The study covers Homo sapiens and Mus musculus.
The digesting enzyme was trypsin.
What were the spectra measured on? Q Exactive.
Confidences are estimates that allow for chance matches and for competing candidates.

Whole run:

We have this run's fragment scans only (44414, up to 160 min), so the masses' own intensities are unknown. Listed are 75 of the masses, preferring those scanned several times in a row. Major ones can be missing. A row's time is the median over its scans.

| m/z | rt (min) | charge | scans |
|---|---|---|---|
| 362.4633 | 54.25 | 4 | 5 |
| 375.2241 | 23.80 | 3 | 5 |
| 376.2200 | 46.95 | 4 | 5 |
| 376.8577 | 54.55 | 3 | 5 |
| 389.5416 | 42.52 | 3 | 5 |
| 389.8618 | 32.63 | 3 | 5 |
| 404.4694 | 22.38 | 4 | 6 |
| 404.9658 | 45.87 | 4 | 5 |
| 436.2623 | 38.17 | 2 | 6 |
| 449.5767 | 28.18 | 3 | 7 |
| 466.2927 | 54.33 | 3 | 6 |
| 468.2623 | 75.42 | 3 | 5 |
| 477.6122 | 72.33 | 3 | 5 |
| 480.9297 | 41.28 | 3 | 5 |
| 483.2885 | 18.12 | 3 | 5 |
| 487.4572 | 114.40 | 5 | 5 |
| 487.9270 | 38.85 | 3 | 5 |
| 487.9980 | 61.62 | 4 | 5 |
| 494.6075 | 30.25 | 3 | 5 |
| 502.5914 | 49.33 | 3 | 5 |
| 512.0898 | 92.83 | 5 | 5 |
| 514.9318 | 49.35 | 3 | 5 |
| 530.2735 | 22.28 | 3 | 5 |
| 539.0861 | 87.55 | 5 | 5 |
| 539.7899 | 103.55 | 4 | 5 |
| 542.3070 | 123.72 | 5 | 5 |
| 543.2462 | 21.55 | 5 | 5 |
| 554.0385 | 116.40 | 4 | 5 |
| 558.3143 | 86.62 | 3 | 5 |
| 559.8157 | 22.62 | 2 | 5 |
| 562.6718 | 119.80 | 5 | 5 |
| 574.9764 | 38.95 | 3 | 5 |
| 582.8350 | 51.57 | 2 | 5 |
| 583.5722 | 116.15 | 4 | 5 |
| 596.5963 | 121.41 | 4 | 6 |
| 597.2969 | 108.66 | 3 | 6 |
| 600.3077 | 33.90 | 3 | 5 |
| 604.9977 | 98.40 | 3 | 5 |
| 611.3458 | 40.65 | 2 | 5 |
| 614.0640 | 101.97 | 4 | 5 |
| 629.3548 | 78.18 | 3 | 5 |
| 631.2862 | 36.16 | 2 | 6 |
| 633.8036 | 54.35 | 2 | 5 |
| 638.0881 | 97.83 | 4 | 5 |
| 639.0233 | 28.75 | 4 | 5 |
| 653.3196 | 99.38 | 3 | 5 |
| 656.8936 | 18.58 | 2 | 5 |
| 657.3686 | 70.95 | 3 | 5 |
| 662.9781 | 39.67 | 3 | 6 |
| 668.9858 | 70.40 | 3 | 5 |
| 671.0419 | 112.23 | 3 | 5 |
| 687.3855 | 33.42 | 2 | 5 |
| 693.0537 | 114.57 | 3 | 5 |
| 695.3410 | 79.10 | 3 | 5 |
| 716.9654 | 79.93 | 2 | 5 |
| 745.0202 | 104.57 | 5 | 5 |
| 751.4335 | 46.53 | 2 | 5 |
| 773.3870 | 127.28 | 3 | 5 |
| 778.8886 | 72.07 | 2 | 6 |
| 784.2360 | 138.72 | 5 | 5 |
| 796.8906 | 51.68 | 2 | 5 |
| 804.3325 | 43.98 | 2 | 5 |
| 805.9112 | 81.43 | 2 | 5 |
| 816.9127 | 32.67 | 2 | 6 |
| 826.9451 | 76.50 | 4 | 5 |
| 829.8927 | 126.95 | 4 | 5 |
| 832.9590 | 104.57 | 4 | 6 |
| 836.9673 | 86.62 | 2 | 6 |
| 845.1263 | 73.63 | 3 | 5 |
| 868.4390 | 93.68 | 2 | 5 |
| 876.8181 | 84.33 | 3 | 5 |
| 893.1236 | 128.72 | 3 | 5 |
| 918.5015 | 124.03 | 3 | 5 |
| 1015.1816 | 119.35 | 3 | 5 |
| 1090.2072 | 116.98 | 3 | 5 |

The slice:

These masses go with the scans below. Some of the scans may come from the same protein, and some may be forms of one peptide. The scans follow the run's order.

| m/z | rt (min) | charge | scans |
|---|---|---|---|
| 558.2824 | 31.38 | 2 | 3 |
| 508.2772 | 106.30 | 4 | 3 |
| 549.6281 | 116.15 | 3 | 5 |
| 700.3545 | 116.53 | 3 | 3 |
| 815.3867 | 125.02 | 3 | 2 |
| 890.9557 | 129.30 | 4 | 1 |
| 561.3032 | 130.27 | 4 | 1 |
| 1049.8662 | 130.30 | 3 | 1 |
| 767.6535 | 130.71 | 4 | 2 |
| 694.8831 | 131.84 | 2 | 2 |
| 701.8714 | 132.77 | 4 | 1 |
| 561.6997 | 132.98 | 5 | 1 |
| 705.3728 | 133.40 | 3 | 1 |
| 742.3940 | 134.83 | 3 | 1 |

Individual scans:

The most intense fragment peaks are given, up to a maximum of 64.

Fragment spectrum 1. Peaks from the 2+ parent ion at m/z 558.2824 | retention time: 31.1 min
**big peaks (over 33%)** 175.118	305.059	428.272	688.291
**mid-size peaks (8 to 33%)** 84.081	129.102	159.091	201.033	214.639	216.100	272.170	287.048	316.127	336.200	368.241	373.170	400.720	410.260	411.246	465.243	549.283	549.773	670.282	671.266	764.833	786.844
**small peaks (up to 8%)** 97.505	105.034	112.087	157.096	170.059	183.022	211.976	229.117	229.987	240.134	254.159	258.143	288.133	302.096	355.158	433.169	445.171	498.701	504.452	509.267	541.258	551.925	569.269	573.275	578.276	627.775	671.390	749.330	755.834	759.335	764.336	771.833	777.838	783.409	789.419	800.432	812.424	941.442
Proposed peptide: WEEKDPRR, confident, 99%
Source protein: NADH dehydrogenase [ubiquinone] 1 alpha subcomplex subunit 8 (NDUFA8, P51970)
Peak assignments:
ion	m/z
y1	175.12
y3	428.27
y5	671.39
y5 2+	336.20
y6	800.43
y6 2+	400.72
y7 2+	465.24
b2	316.13
b3	445.17
b4	573.28
b5	688.29
b7	941.44
y3-H2O	410.26
y3-NH3	411.25
y6-NH3	783.41
b5-H2O	670.28
b5-NH3	671.27
a2	288.13
precursor-H2O 2+	549.28
precursor-NH3 2+	549.77
int EK-H2O	240.13
int PR	254.16
int EK	258.14
int EKD-H2O	355.16
int EKD	373.17
imm K-NH3	84.08
imm R-NH3	112.09
imm W	159.09

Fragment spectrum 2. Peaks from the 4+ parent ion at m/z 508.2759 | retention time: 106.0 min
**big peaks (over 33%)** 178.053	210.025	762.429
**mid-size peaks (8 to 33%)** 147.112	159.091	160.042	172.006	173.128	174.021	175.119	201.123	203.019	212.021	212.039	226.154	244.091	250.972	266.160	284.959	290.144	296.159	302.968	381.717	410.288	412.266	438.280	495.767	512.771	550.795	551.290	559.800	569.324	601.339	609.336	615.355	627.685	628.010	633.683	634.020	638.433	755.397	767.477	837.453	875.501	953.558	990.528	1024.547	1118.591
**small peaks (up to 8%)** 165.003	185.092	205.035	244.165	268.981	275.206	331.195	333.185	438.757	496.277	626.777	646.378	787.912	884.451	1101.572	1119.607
Proposed peptide: MPKVQQTVQDLFGRAPSK, confident, 99%
Source protein: Stress-70 protein, mitochondrial (HSPA9, P38646)
Peak assignments:
ion	m/z
y1	147.11
y3	331.20
y6	615.36
y7	762.43
y7 2+	381.72
y8	875.50
y9	990.53
y9 2+	495.77
y10	1118.59
y10 2+	559.80
y11 2+	609.34
y14 2+	787.91
y15 2+	837.45
y16 3+	601.34
y17 3+	633.68
y10-NH3	1101.57
y10-H2O 2+	550.80
y10-NH3 2+	551.29
y17 3+ M+1	634.02

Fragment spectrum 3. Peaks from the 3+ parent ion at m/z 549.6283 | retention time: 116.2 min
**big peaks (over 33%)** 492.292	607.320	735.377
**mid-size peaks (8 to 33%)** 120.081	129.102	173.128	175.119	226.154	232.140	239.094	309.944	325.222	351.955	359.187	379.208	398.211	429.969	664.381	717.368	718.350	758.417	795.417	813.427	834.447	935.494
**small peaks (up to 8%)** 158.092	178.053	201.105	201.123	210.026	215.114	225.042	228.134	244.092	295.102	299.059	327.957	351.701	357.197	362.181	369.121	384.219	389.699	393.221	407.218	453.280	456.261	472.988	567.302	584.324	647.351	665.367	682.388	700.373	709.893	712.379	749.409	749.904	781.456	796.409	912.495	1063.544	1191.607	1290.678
Against scan 2, the neutral mass is about 383.21 Da lighter. Shifted by that mass: that scan's y6 to 232.14 (y2 here), y7 to 379.21 (y3 here), y8 to 492.29 (y4 here), y9 to 607.32 (y5 here), y10 to 735.38 (y6 here).
Proposed peptide: MPKVQQTVQDLFGR, confident, 99%
Source protein: Stress-70 protein, mitochondrial (HSPA9, P38646)
Peak assignments:
ion	m/z
y1	175.12
y2	232.14
y3	379.21
y4	492.29
y5	607.32
y6	735.38
y7	834.45
y8	935.49
y9	1063.54
y10	1191.61
y11	1290.68
y12 2+	709.89
y13 2+	758.42
b3	357.20
b4	456.26
b5	584.32
b6	712.38
b7	813.43
b7 2+	407.22
b8	912.50
y1-NH3	158.09
y2-NH3	215.11
y3-NH3	362.18
y6-H2O	717.37
y6-NH3	718.35
y6-H2O 2+	359.19
y13-H2O 2+	749.41
y13-NH3 2+	749.90
b7-H2O	795.42
b7-NH3	796.41
b7-H2O 2+	398.21
a2	201.11
int TV-CO	173.13
int TV	201.12
int PK	226.15
int VQ	228.13
int QD	244.09
int PKV	325.22
int PKVQ	453.28
int PKVQQT	682.39
imm F	120.08

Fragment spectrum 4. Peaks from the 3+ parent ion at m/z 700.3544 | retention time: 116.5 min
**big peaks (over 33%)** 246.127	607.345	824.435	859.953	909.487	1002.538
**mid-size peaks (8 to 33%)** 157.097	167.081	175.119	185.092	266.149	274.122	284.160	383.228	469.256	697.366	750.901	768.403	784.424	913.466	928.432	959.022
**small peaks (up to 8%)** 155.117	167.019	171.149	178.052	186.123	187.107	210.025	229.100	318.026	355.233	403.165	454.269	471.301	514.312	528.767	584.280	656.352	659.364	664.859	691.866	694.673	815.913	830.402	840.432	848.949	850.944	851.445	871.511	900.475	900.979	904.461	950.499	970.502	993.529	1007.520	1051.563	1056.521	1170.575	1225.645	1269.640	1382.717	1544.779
Proposed peptide: C(cam)LEEGKLVNKC(cam)ALDFFR, confident, 99%
Source protein: NADH dehydrogenase [ubiquinone] 1 alpha subcomplex subunit 8 (NDUFA8, P51970)
Peak assignments:
ion	m/z
y1	175.12
y3	469.26
y4	584.28
y5	697.37
y6	768.40
y7	928.43
y8	1056.52
y8 2+	528.77
y9	1170.58
y10	1269.64
y11	1382.72
y11 2+	691.87
y13 2+	784.42
y14 2+	848.95
y15 2+	913.47
b2	274.12
b3	403.17
b7	830.40
y14-NH3 2+	840.43
y15-H2O 2+	904.46
a2	246.13
precursor-NH3 3+	694.67

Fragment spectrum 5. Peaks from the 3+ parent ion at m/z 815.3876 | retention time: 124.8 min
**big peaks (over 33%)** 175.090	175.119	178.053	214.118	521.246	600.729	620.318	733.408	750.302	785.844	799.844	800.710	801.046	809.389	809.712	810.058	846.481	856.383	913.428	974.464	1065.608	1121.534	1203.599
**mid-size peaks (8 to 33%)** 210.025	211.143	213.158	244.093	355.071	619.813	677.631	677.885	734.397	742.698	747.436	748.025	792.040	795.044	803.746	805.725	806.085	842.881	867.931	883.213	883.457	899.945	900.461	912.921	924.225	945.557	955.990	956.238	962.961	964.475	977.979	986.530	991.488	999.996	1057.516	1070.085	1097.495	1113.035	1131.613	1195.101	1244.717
Proposed peptide: AMQDAEVSKSDIGEVILVGGMTR with a calcium ion in place of two protons (+37.947 Da) (unlocalised), fairly confident, 90%
Source protein: Stress-70 protein, mitochondrial (HSPA9, P38646)
Peak assignments:
ion	m/z
y1	175.12
y5	521.25
y6	620.32
y7	733.41
y8	846.48
y9	945.56
y11	1131.61
y12	1244.72
y17 2+	899.95
y18 2+	964.48
y19 2+	1000.00
y20 2+	1057.52
y21 2+	1121.53
y21 3+	748.03
b11 2+	600.73
b14 2+	750.30
b15 2+	799.84
b16 2+	856.38
b17 2+	912.92
y19-NH3 2+	991.49
y21-NH3 2+	1113.04
a2	175.09
precursor-H2O 3+	809.39
precursor-NH3 3+	809.71
int VI	213.16
int VGG	214.12
int QD	244.09
b17 2+ M+1	913.43

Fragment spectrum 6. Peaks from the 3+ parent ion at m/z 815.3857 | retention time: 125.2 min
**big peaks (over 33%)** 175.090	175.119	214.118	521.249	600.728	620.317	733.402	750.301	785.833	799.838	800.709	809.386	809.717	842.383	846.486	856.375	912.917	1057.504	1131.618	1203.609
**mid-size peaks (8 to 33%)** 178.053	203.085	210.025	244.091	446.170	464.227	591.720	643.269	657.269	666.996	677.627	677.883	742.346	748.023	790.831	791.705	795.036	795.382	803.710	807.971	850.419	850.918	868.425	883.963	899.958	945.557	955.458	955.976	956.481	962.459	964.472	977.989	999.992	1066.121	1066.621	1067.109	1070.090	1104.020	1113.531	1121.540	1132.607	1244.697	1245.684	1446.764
The same precursor as scan 5 and at about the same time. Shared peaks include that scan's y11, y12, y17 2+, y18 2+, y19 2+, y20 2+, y21 2+ and y21 3+.
Proposed peptide: AMQDAEVSKSDIGEVILVGGMTR, carrying a calcium ion in place of two protons (+37.947 Da) at an undetermined site, fairly confident, 90%
Source protein: Stress-70 protein, mitochondrial (HSPA9, P38646)
Peak assignments:
ion	m/z
y1	175.12
y4	464.23
y5	521.25
y6	620.32
y7	733.40
y8	846.49
y9	945.56
y11	1131.62
y12	1244.70
y16 2+	850.42
y17 2+	899.96
y18 2+	964.47
y19 2+	999.99
y20 2+	1057.50
y21 2+	1121.54
y21 3+	748.02
y22 3+	791.71
b2	203.09
b4	446.17
b11 2+	600.73
b12 2+	657.27
b14 2+	750.30
b15 2+	799.84
b16 2+	856.38
b17 2+	912.92
b18 2+	962.46
y18-H2O 2+	955.46
b11-H2O 2+	591.72
b15-H2O 2+	790.83
a2	175.09
precursor-H2O 3+	809.39
precursor-NH3 3+	809.72
int VGG	214.12
int QD	244.09
y16 2+ M+1	850.92

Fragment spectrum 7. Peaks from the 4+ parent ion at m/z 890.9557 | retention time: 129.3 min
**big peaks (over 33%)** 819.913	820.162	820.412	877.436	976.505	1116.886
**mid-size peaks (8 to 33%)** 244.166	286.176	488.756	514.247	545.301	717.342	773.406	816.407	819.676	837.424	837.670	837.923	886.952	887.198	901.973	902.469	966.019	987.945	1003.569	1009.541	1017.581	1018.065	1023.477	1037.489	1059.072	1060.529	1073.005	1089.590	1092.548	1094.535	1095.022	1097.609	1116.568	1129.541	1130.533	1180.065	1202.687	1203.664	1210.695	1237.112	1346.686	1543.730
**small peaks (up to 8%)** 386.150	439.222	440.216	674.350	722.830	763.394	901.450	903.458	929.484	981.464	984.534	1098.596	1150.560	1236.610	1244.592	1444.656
Proposed peptide: TIAPC(cam)QKAMQDAEVSKSDIGEVILVGGMTRMPK, confident, 99%
Source protein: Stress-70 protein, mitochondrial (HSPA9, P38646)
Peak assignments:
ion	m/z
y2	244.17
y6	763.39
y7	820.41
y8	877.44
y8 2+	439.22
y9	976.51
y9 2+	488.76
y10	1089.59
y10 2+	545.30
y11	1202.69
y17 2+	901.97
y18 2+	966.02
y19 2+	1009.54
y20 2+	1059.07
y30 3+	1092.55
y31 4+	837.42
b3	286.18
b10	1129.54
b13	1444.66
b13 2+	722.83
b14	1543.73
b19 2+	1037.49
b21 2+	1130.53
b22 2+	1180.07
b23 2+	1236.61
int PC(cam)Q	386.15
int PC(cam)QK	514.25
y31 4+ M+1	837.67
y31 4+ M+2	837.92
y17 2+ M+1	902.47
b23 2+ M+1	1237.11

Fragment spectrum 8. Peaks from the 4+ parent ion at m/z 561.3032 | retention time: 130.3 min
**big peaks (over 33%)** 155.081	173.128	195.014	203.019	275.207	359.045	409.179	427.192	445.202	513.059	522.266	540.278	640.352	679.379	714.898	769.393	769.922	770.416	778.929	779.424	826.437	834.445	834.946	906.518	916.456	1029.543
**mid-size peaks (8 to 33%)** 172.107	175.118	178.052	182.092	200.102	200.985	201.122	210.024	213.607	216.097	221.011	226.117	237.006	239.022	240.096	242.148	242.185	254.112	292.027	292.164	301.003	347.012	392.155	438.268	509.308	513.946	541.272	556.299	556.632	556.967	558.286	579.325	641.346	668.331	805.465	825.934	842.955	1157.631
Proposed peptide: QAASSLQQASLKLFEMAYKK, confident, 99%
Source protein: Stress-70 protein, mitochondrial (HSPA9, P38646)
Peak assignments:
ion	m/z
y2	275.21
y3	438.27
y4	509.31
y5	640.35
y6	769.39
y7	916.46
y8	1029.54
y9	1157.63
y9 2+	579.33
y11 2+	679.38
y12 2+	714.90
y13 2+	778.93
y14 2+	842.96
b2	200.10
b5	445.20
b6	558.29
y13-H2O 2+	769.92
y13-NH3 2+	770.42
y14-NH3 2+	834.45
b2-H2O	182.09
b3-NH3	254.11
b5-H2O	427.19
b6-H2O	540.28
b7-H2O	668.33
a2	172.11
int SL-CO	173.13
int SL	201.12
int LQ	242.15
int LK	242.19
int YK	292.16
y13 2+ M+1	779.42
y14-NH3 2+ M+1	834.95

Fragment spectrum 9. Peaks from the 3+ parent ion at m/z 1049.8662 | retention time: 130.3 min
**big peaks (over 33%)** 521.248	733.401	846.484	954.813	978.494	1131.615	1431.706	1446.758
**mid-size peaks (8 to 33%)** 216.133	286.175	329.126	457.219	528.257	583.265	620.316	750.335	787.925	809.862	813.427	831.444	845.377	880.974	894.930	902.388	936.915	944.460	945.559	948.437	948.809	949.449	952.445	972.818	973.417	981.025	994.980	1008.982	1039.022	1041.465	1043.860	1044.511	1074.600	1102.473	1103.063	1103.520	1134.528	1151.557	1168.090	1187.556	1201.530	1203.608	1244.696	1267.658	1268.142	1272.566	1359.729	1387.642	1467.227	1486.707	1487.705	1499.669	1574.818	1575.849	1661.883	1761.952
Compared with scan 5, this peptide measures about 703.44 Da heavier. Shared peaks include scan 5's y5, y6, y7, y8, y9, y11 and y12. Moved by the same mass, divided by the ion's charge: scan 5's b11 2+ to 952.45 (b18 2+ here), b15 2+ to 1151.56 (b22 2+ here).
Proposed peptide: TIAPCQKAMQDAEVSKSDIGEVILVGGMTR, confident, 99%
Source protein: Stress-70 protein, mitochondrial (HSPA9, P38646)
Peak assignments:
ion	m/z
y5	521.25
y6	620.32
y7	733.40
y8	846.48
y9	945.56
y10	1074.60
y11	1131.62
y12	1244.70
y13	1359.73
y14	1446.76
y15 2+	787.93
y16	1661.88
y16 2+	831.44
y17 2+	880.97
y19 2+	981.03
y22 2+	1168.09
y23 2+	1203.61
y24 2+	1267.66
y27 2+	1431.71
y27 3+	954.81
y28 2+	1467.23
b3	286.18
b8	813.43
b9	944.46
b11	1187.56
b13	1387.64
b14	1486.71
b17 2+	894.93
b18 2+	952.45
b19 2+	1008.98
b22 2+	1151.56
b10-NH3 2+	528.26
precursor-H2O 3+	1043.86
int SK	216.13
int PCQ	329.13
int PCQK	457.22
b14 M+1	1487.71

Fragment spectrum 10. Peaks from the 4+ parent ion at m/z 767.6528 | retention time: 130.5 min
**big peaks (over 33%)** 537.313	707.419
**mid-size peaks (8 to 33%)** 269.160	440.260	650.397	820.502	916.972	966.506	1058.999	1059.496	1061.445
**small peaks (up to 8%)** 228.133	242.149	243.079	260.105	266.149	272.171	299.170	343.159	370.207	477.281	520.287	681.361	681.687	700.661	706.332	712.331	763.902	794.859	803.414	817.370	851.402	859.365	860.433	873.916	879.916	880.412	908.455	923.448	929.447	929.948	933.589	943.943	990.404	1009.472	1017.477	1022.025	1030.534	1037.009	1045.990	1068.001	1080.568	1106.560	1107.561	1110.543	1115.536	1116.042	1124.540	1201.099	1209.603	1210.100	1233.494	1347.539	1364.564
Proposed peptide: VC(cam)QGEREMAGDNKLLGQFTLIGIPPAPR, confident, 99%
Source protein: Stress-70 protein, mitochondrial (HSPA9, P38646)
Peak assignments:
ion	m/z
y2	272.17
y4	440.26
y5	537.31
y5 2+	269.16
y6	650.40
y7	707.42
y8	820.50
y9	933.59
b2	260.11
b7	859.37
b8	990.40
b9	1061.45
b11	1233.49
b12	1347.54
b14 2+	794.86
b15 2+	851.40
b16 2+	879.92
b17 2+	943.94
b18 2+	1017.48
b19 2+	1068.00
b19 3+	712.33
b20 2+	1124.54
b22 2+	1209.60
y5-NH3	520.29
b19-H2O 2+	1059.00
b19-NH3 2+	1059.50
b20-H2O 2+	1115.54
int PPA	266.15
int LGQ	299.17
b16 2+ M+1	880.41
b20-H2O 2+ M+1	1116.04
b22 2+ M+1	1210.10

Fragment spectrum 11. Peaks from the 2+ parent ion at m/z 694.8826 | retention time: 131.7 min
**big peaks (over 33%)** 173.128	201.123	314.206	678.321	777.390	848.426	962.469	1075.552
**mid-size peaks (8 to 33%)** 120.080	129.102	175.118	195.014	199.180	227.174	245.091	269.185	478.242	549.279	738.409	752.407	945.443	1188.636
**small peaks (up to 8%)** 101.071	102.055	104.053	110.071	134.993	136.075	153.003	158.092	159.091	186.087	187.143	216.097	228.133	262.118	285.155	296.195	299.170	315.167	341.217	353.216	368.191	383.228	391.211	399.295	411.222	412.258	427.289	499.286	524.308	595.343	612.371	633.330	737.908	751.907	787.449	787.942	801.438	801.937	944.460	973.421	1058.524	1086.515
Proposed peptide: SLNLLAC(cam)ESLLR, fairly confident, 90%
Source protein: Tetratricopeptide repeat protein 29 (TTC29, Q8NA56)
Peak assignments:
ion	m/z
y1	175.12
y6	777.39
y7	848.43
y10	1188.64
b2	201.12
b3	315.17
b6	612.37
y1-NH3	158.09
b4-NH3	411.22
b5-NH3	524.31
b6-NH3	595.34
a2	173.13
int SLL-H2O	296.20
int SLL	314.21
int LNL	341.22
imm E	102.06

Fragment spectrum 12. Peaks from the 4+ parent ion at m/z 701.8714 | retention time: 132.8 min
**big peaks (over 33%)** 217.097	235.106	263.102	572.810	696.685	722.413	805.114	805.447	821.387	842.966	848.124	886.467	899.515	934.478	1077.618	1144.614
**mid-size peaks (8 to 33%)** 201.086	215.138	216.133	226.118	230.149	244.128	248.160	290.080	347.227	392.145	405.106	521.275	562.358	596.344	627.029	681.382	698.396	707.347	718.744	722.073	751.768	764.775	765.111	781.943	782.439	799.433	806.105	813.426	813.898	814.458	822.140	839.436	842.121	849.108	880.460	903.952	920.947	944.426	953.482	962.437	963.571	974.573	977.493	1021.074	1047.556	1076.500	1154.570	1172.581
Proposed peptide: FDEC(cam)VLDKLGWVRPDLGELSKVTK, confident, 99%
Source protein: NADH dehydrogenase [ubiquinone] 1 alpha subcomplex subunit 8 (NDUFA8, P51970)
Peak assignments:
ion	m/z
y2	248.16
y3	347.23
y5	562.36
y9	974.57
y14 2+	814.46
y15 2+	842.97
y16 2+	899.52
y17 2+	963.57
y18 2+	1021.07
y19 2+	1077.62
y19 3+	718.74
y20 3+	751.77
y21 3+	805.11
y22 3+	848.12
y23 3+	886.47
b2	263.10
b3	392.15
y2-H2O	230.15
y14-H2O 2+	805.45
a2	235.11
int SK	216.13
int DK	244.13
int EC(cam)	290.08
int DEC(cam)	405.11
Another precursor seems to contribute: EAVEKEFEPLLNWMKDK, charge 3, m/z 702.69; its peaks: b2 201.09, y4 521.28, y5 707.35, y7 934.48, b8 962.44, y8 1047.56, y9 1144.61, b10 1172.58

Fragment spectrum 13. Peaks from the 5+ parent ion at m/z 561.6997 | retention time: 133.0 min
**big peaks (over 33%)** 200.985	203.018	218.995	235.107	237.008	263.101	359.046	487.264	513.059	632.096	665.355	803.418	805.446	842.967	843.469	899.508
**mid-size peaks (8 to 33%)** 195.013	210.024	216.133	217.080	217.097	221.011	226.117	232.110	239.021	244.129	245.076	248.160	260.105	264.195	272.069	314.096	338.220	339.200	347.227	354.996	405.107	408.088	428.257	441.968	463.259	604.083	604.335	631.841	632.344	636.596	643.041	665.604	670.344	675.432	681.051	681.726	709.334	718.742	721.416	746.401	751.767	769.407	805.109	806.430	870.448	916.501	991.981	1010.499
Same neutral mass as scan 12, in a different charge state and at about the same time. The peaks in common include scan 12's b2, y2, y3, y15 2+, y16 2+, y19 3+, y20 3+ and y21 3+.
Proposed peptide: FDEC(cam)VLDKLGWVRPDLGELSKVTK, fairly confident, 90%
Source protein: NADH dehydrogenase [ubiquinone] 1 alpha subcomplex subunit 8 (NDUFA8, P51970)
Peak assignments:
ion	m/z
y2	248.16
y3	347.23
y6	675.43
y6 2+	338.22
y13 2+	721.42
y15 2+	842.97
y16 2+	899.51
y18 3+	681.05
y19 3+	718.74
y20 3+	751.77
y21 3+	805.11
b2	263.10
y14-H2O 2+	805.45
b17-H2O 2+	991.98
a2	235.11
int DEC(cam)	405.11
y15 2+ M+1	843.47

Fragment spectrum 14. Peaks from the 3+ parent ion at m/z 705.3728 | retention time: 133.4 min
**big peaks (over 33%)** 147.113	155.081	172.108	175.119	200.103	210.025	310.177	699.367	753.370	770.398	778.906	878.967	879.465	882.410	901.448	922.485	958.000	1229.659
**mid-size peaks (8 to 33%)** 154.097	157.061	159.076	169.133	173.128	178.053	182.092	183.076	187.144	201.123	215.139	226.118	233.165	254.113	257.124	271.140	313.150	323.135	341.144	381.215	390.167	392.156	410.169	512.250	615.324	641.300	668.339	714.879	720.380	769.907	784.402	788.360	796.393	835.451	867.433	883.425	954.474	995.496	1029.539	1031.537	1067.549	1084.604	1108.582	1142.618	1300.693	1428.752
Against scan 8, this peptide measures about 128.09 Da lighter. The peaks in common include that scan's b2. Shifted by that mass: scan 8's y3 to 310.18 (y2 here), y4 to 381.22 (y3 here), y6 to 641.30 (y5 here), y7 to 788.36 (y6 here), y8 to 901.45 (y7 here).
Proposed peptide: QAASSLQQASLKLFEMAYK, confident, 99%
Source protein: Stress-70 protein, mitochondrial (HSPA9, P38646)
Peak assignments:
ion	m/z
y1	147.11
y2	310.18
y3	381.22
y4	512.25
y5	641.30
y6	788.36
y7	901.45
y8	1029.54
y9	1142.62
y10	1229.66
y10 2+	615.32
y11	1300.69
y12	1428.75
y12 2+	714.88
y13 2+	778.91
y14 2+	835.45
y15 2+	878.97
y16 2+	922.49
y17 2+	958.00
b2	200.10
b3	271.14
y7-H2O	883.43
y13-H2O 2+	769.91
y13-NH3 2+	770.40
b2-H2O	182.09
b2-NH3	183.08
b3-NH3	254.11
b4-NH3	341.14
b7-H2O	668.34
b8-H2O	796.39
b11-H2O	1067.55
a2	172.11
precursor-H2O 3+	699.37
int AS	159.08
int SL-CO	173.13
int SL	201.12
int QQ	257.12
y15 2+ M+1	879.47

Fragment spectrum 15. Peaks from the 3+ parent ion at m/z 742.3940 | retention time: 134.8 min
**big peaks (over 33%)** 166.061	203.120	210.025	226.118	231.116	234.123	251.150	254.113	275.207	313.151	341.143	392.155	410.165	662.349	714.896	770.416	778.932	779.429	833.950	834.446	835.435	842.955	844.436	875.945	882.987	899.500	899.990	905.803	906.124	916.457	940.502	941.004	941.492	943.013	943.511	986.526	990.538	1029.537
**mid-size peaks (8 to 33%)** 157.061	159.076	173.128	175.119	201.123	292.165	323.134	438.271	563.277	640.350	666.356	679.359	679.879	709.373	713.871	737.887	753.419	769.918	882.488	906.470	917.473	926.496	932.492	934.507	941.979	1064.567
Against scan 8, the neutral mass is about 17.02 Da lighter. Shared peaks include that scan's y2, y3, y5, y7, y8, y12 2+, y13 2+ and y14 2+.
Proposed peptide: (pyro)-QAASSLQQASLKLFEMAYKK, confident, 99%
Source protein: Stress-70 protein, mitochondrial (HSPA9, P38646)
Peak assignments:
ion	m/z
y2	275.21
y3	438.27
y5	640.35
y7	916.46
y8	1029.54
y12 2+	714.90
y13 2+	778.93
y14 2+	842.96
y15 2+	899.50
y16 2+	943.01
y17 2+	986.53
b3	254.11
b4	341.14
y13-H2O 2+	769.92
y13-NH3 2+	770.42
y14-H2O 2+	833.95
y14-NH3 2+	834.45
y16-NH3 2+	934.51
b4-H2O	323.13
b5-H2O	410.17
a3	226.12
a4	313.15
y13 2+ M+1	779.43
y16 2+ M+1	943.51

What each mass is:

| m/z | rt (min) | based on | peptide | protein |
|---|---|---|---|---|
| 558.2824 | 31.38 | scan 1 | WEEKDPRR | NDUFA8 |
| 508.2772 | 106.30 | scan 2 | MPKVQQTVQDLFGRAPSK | HSPA9 |
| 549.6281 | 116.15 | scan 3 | MPKVQQTVQDLFGR | HSPA9 |
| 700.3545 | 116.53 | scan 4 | C(cam)LEEGKLVNKC(cam)ALDFFR | NDUFA8 |
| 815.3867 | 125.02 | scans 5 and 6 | AMQDAEVSKSDIGEVILVGGMTR plus a calcium ion in place of two protons (+37.947 Da), site not determined | HSPA9 |
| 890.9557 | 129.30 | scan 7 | TIAPC(cam)QKAMQDAEVSKSDIGEVILVGGMTRMPK | HSPA9 |
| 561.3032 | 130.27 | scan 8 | QAASSLQQASLKLFEMAYKK | HSPA9 |
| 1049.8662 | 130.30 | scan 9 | TIAPCQKAMQDAEVSKSDIGEVILVGGMTR | HSPA9 |
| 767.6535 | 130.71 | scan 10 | VC(cam)QGEREMAGDNKLLGQFTLIGIPPAPR | HSPA9 |
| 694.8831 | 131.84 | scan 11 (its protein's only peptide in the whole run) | SLNLLAC(cam)ESLLR | TTC29 (rests on one peptide) |
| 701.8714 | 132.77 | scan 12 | FDEC(cam)VLDKLGWVRPDLGELSKVTK | NDUFA8 |
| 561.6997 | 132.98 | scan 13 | FDEC(cam)VLDKLGWVRPDLGELSKVTK | NDUFA8 |
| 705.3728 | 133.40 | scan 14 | QAASSLQQASLKLFEMAYK | HSPA9 |
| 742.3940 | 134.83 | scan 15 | (pyro)-QAASSLQQASLKLFEMAYKK | HSPA9 |

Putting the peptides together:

- Scans 1, 4, 12 and 13: 3 peptides of NADH dehydrogenase [ubiquinone] 1 alpha subcomplex subunit 8 (NDUFA8, P51970). These scans cover residues 48-72 and 107-130 of its 172 residues.
- Scans 2, 3, 5, 6, 7, 8, 9, 10, 14 and 15: 8 peptides of Stress-70 protein, mitochondrial (HSPA9, P38646). These scans cover residues 362-409, 486-513 and 635-654 of its 679 residues.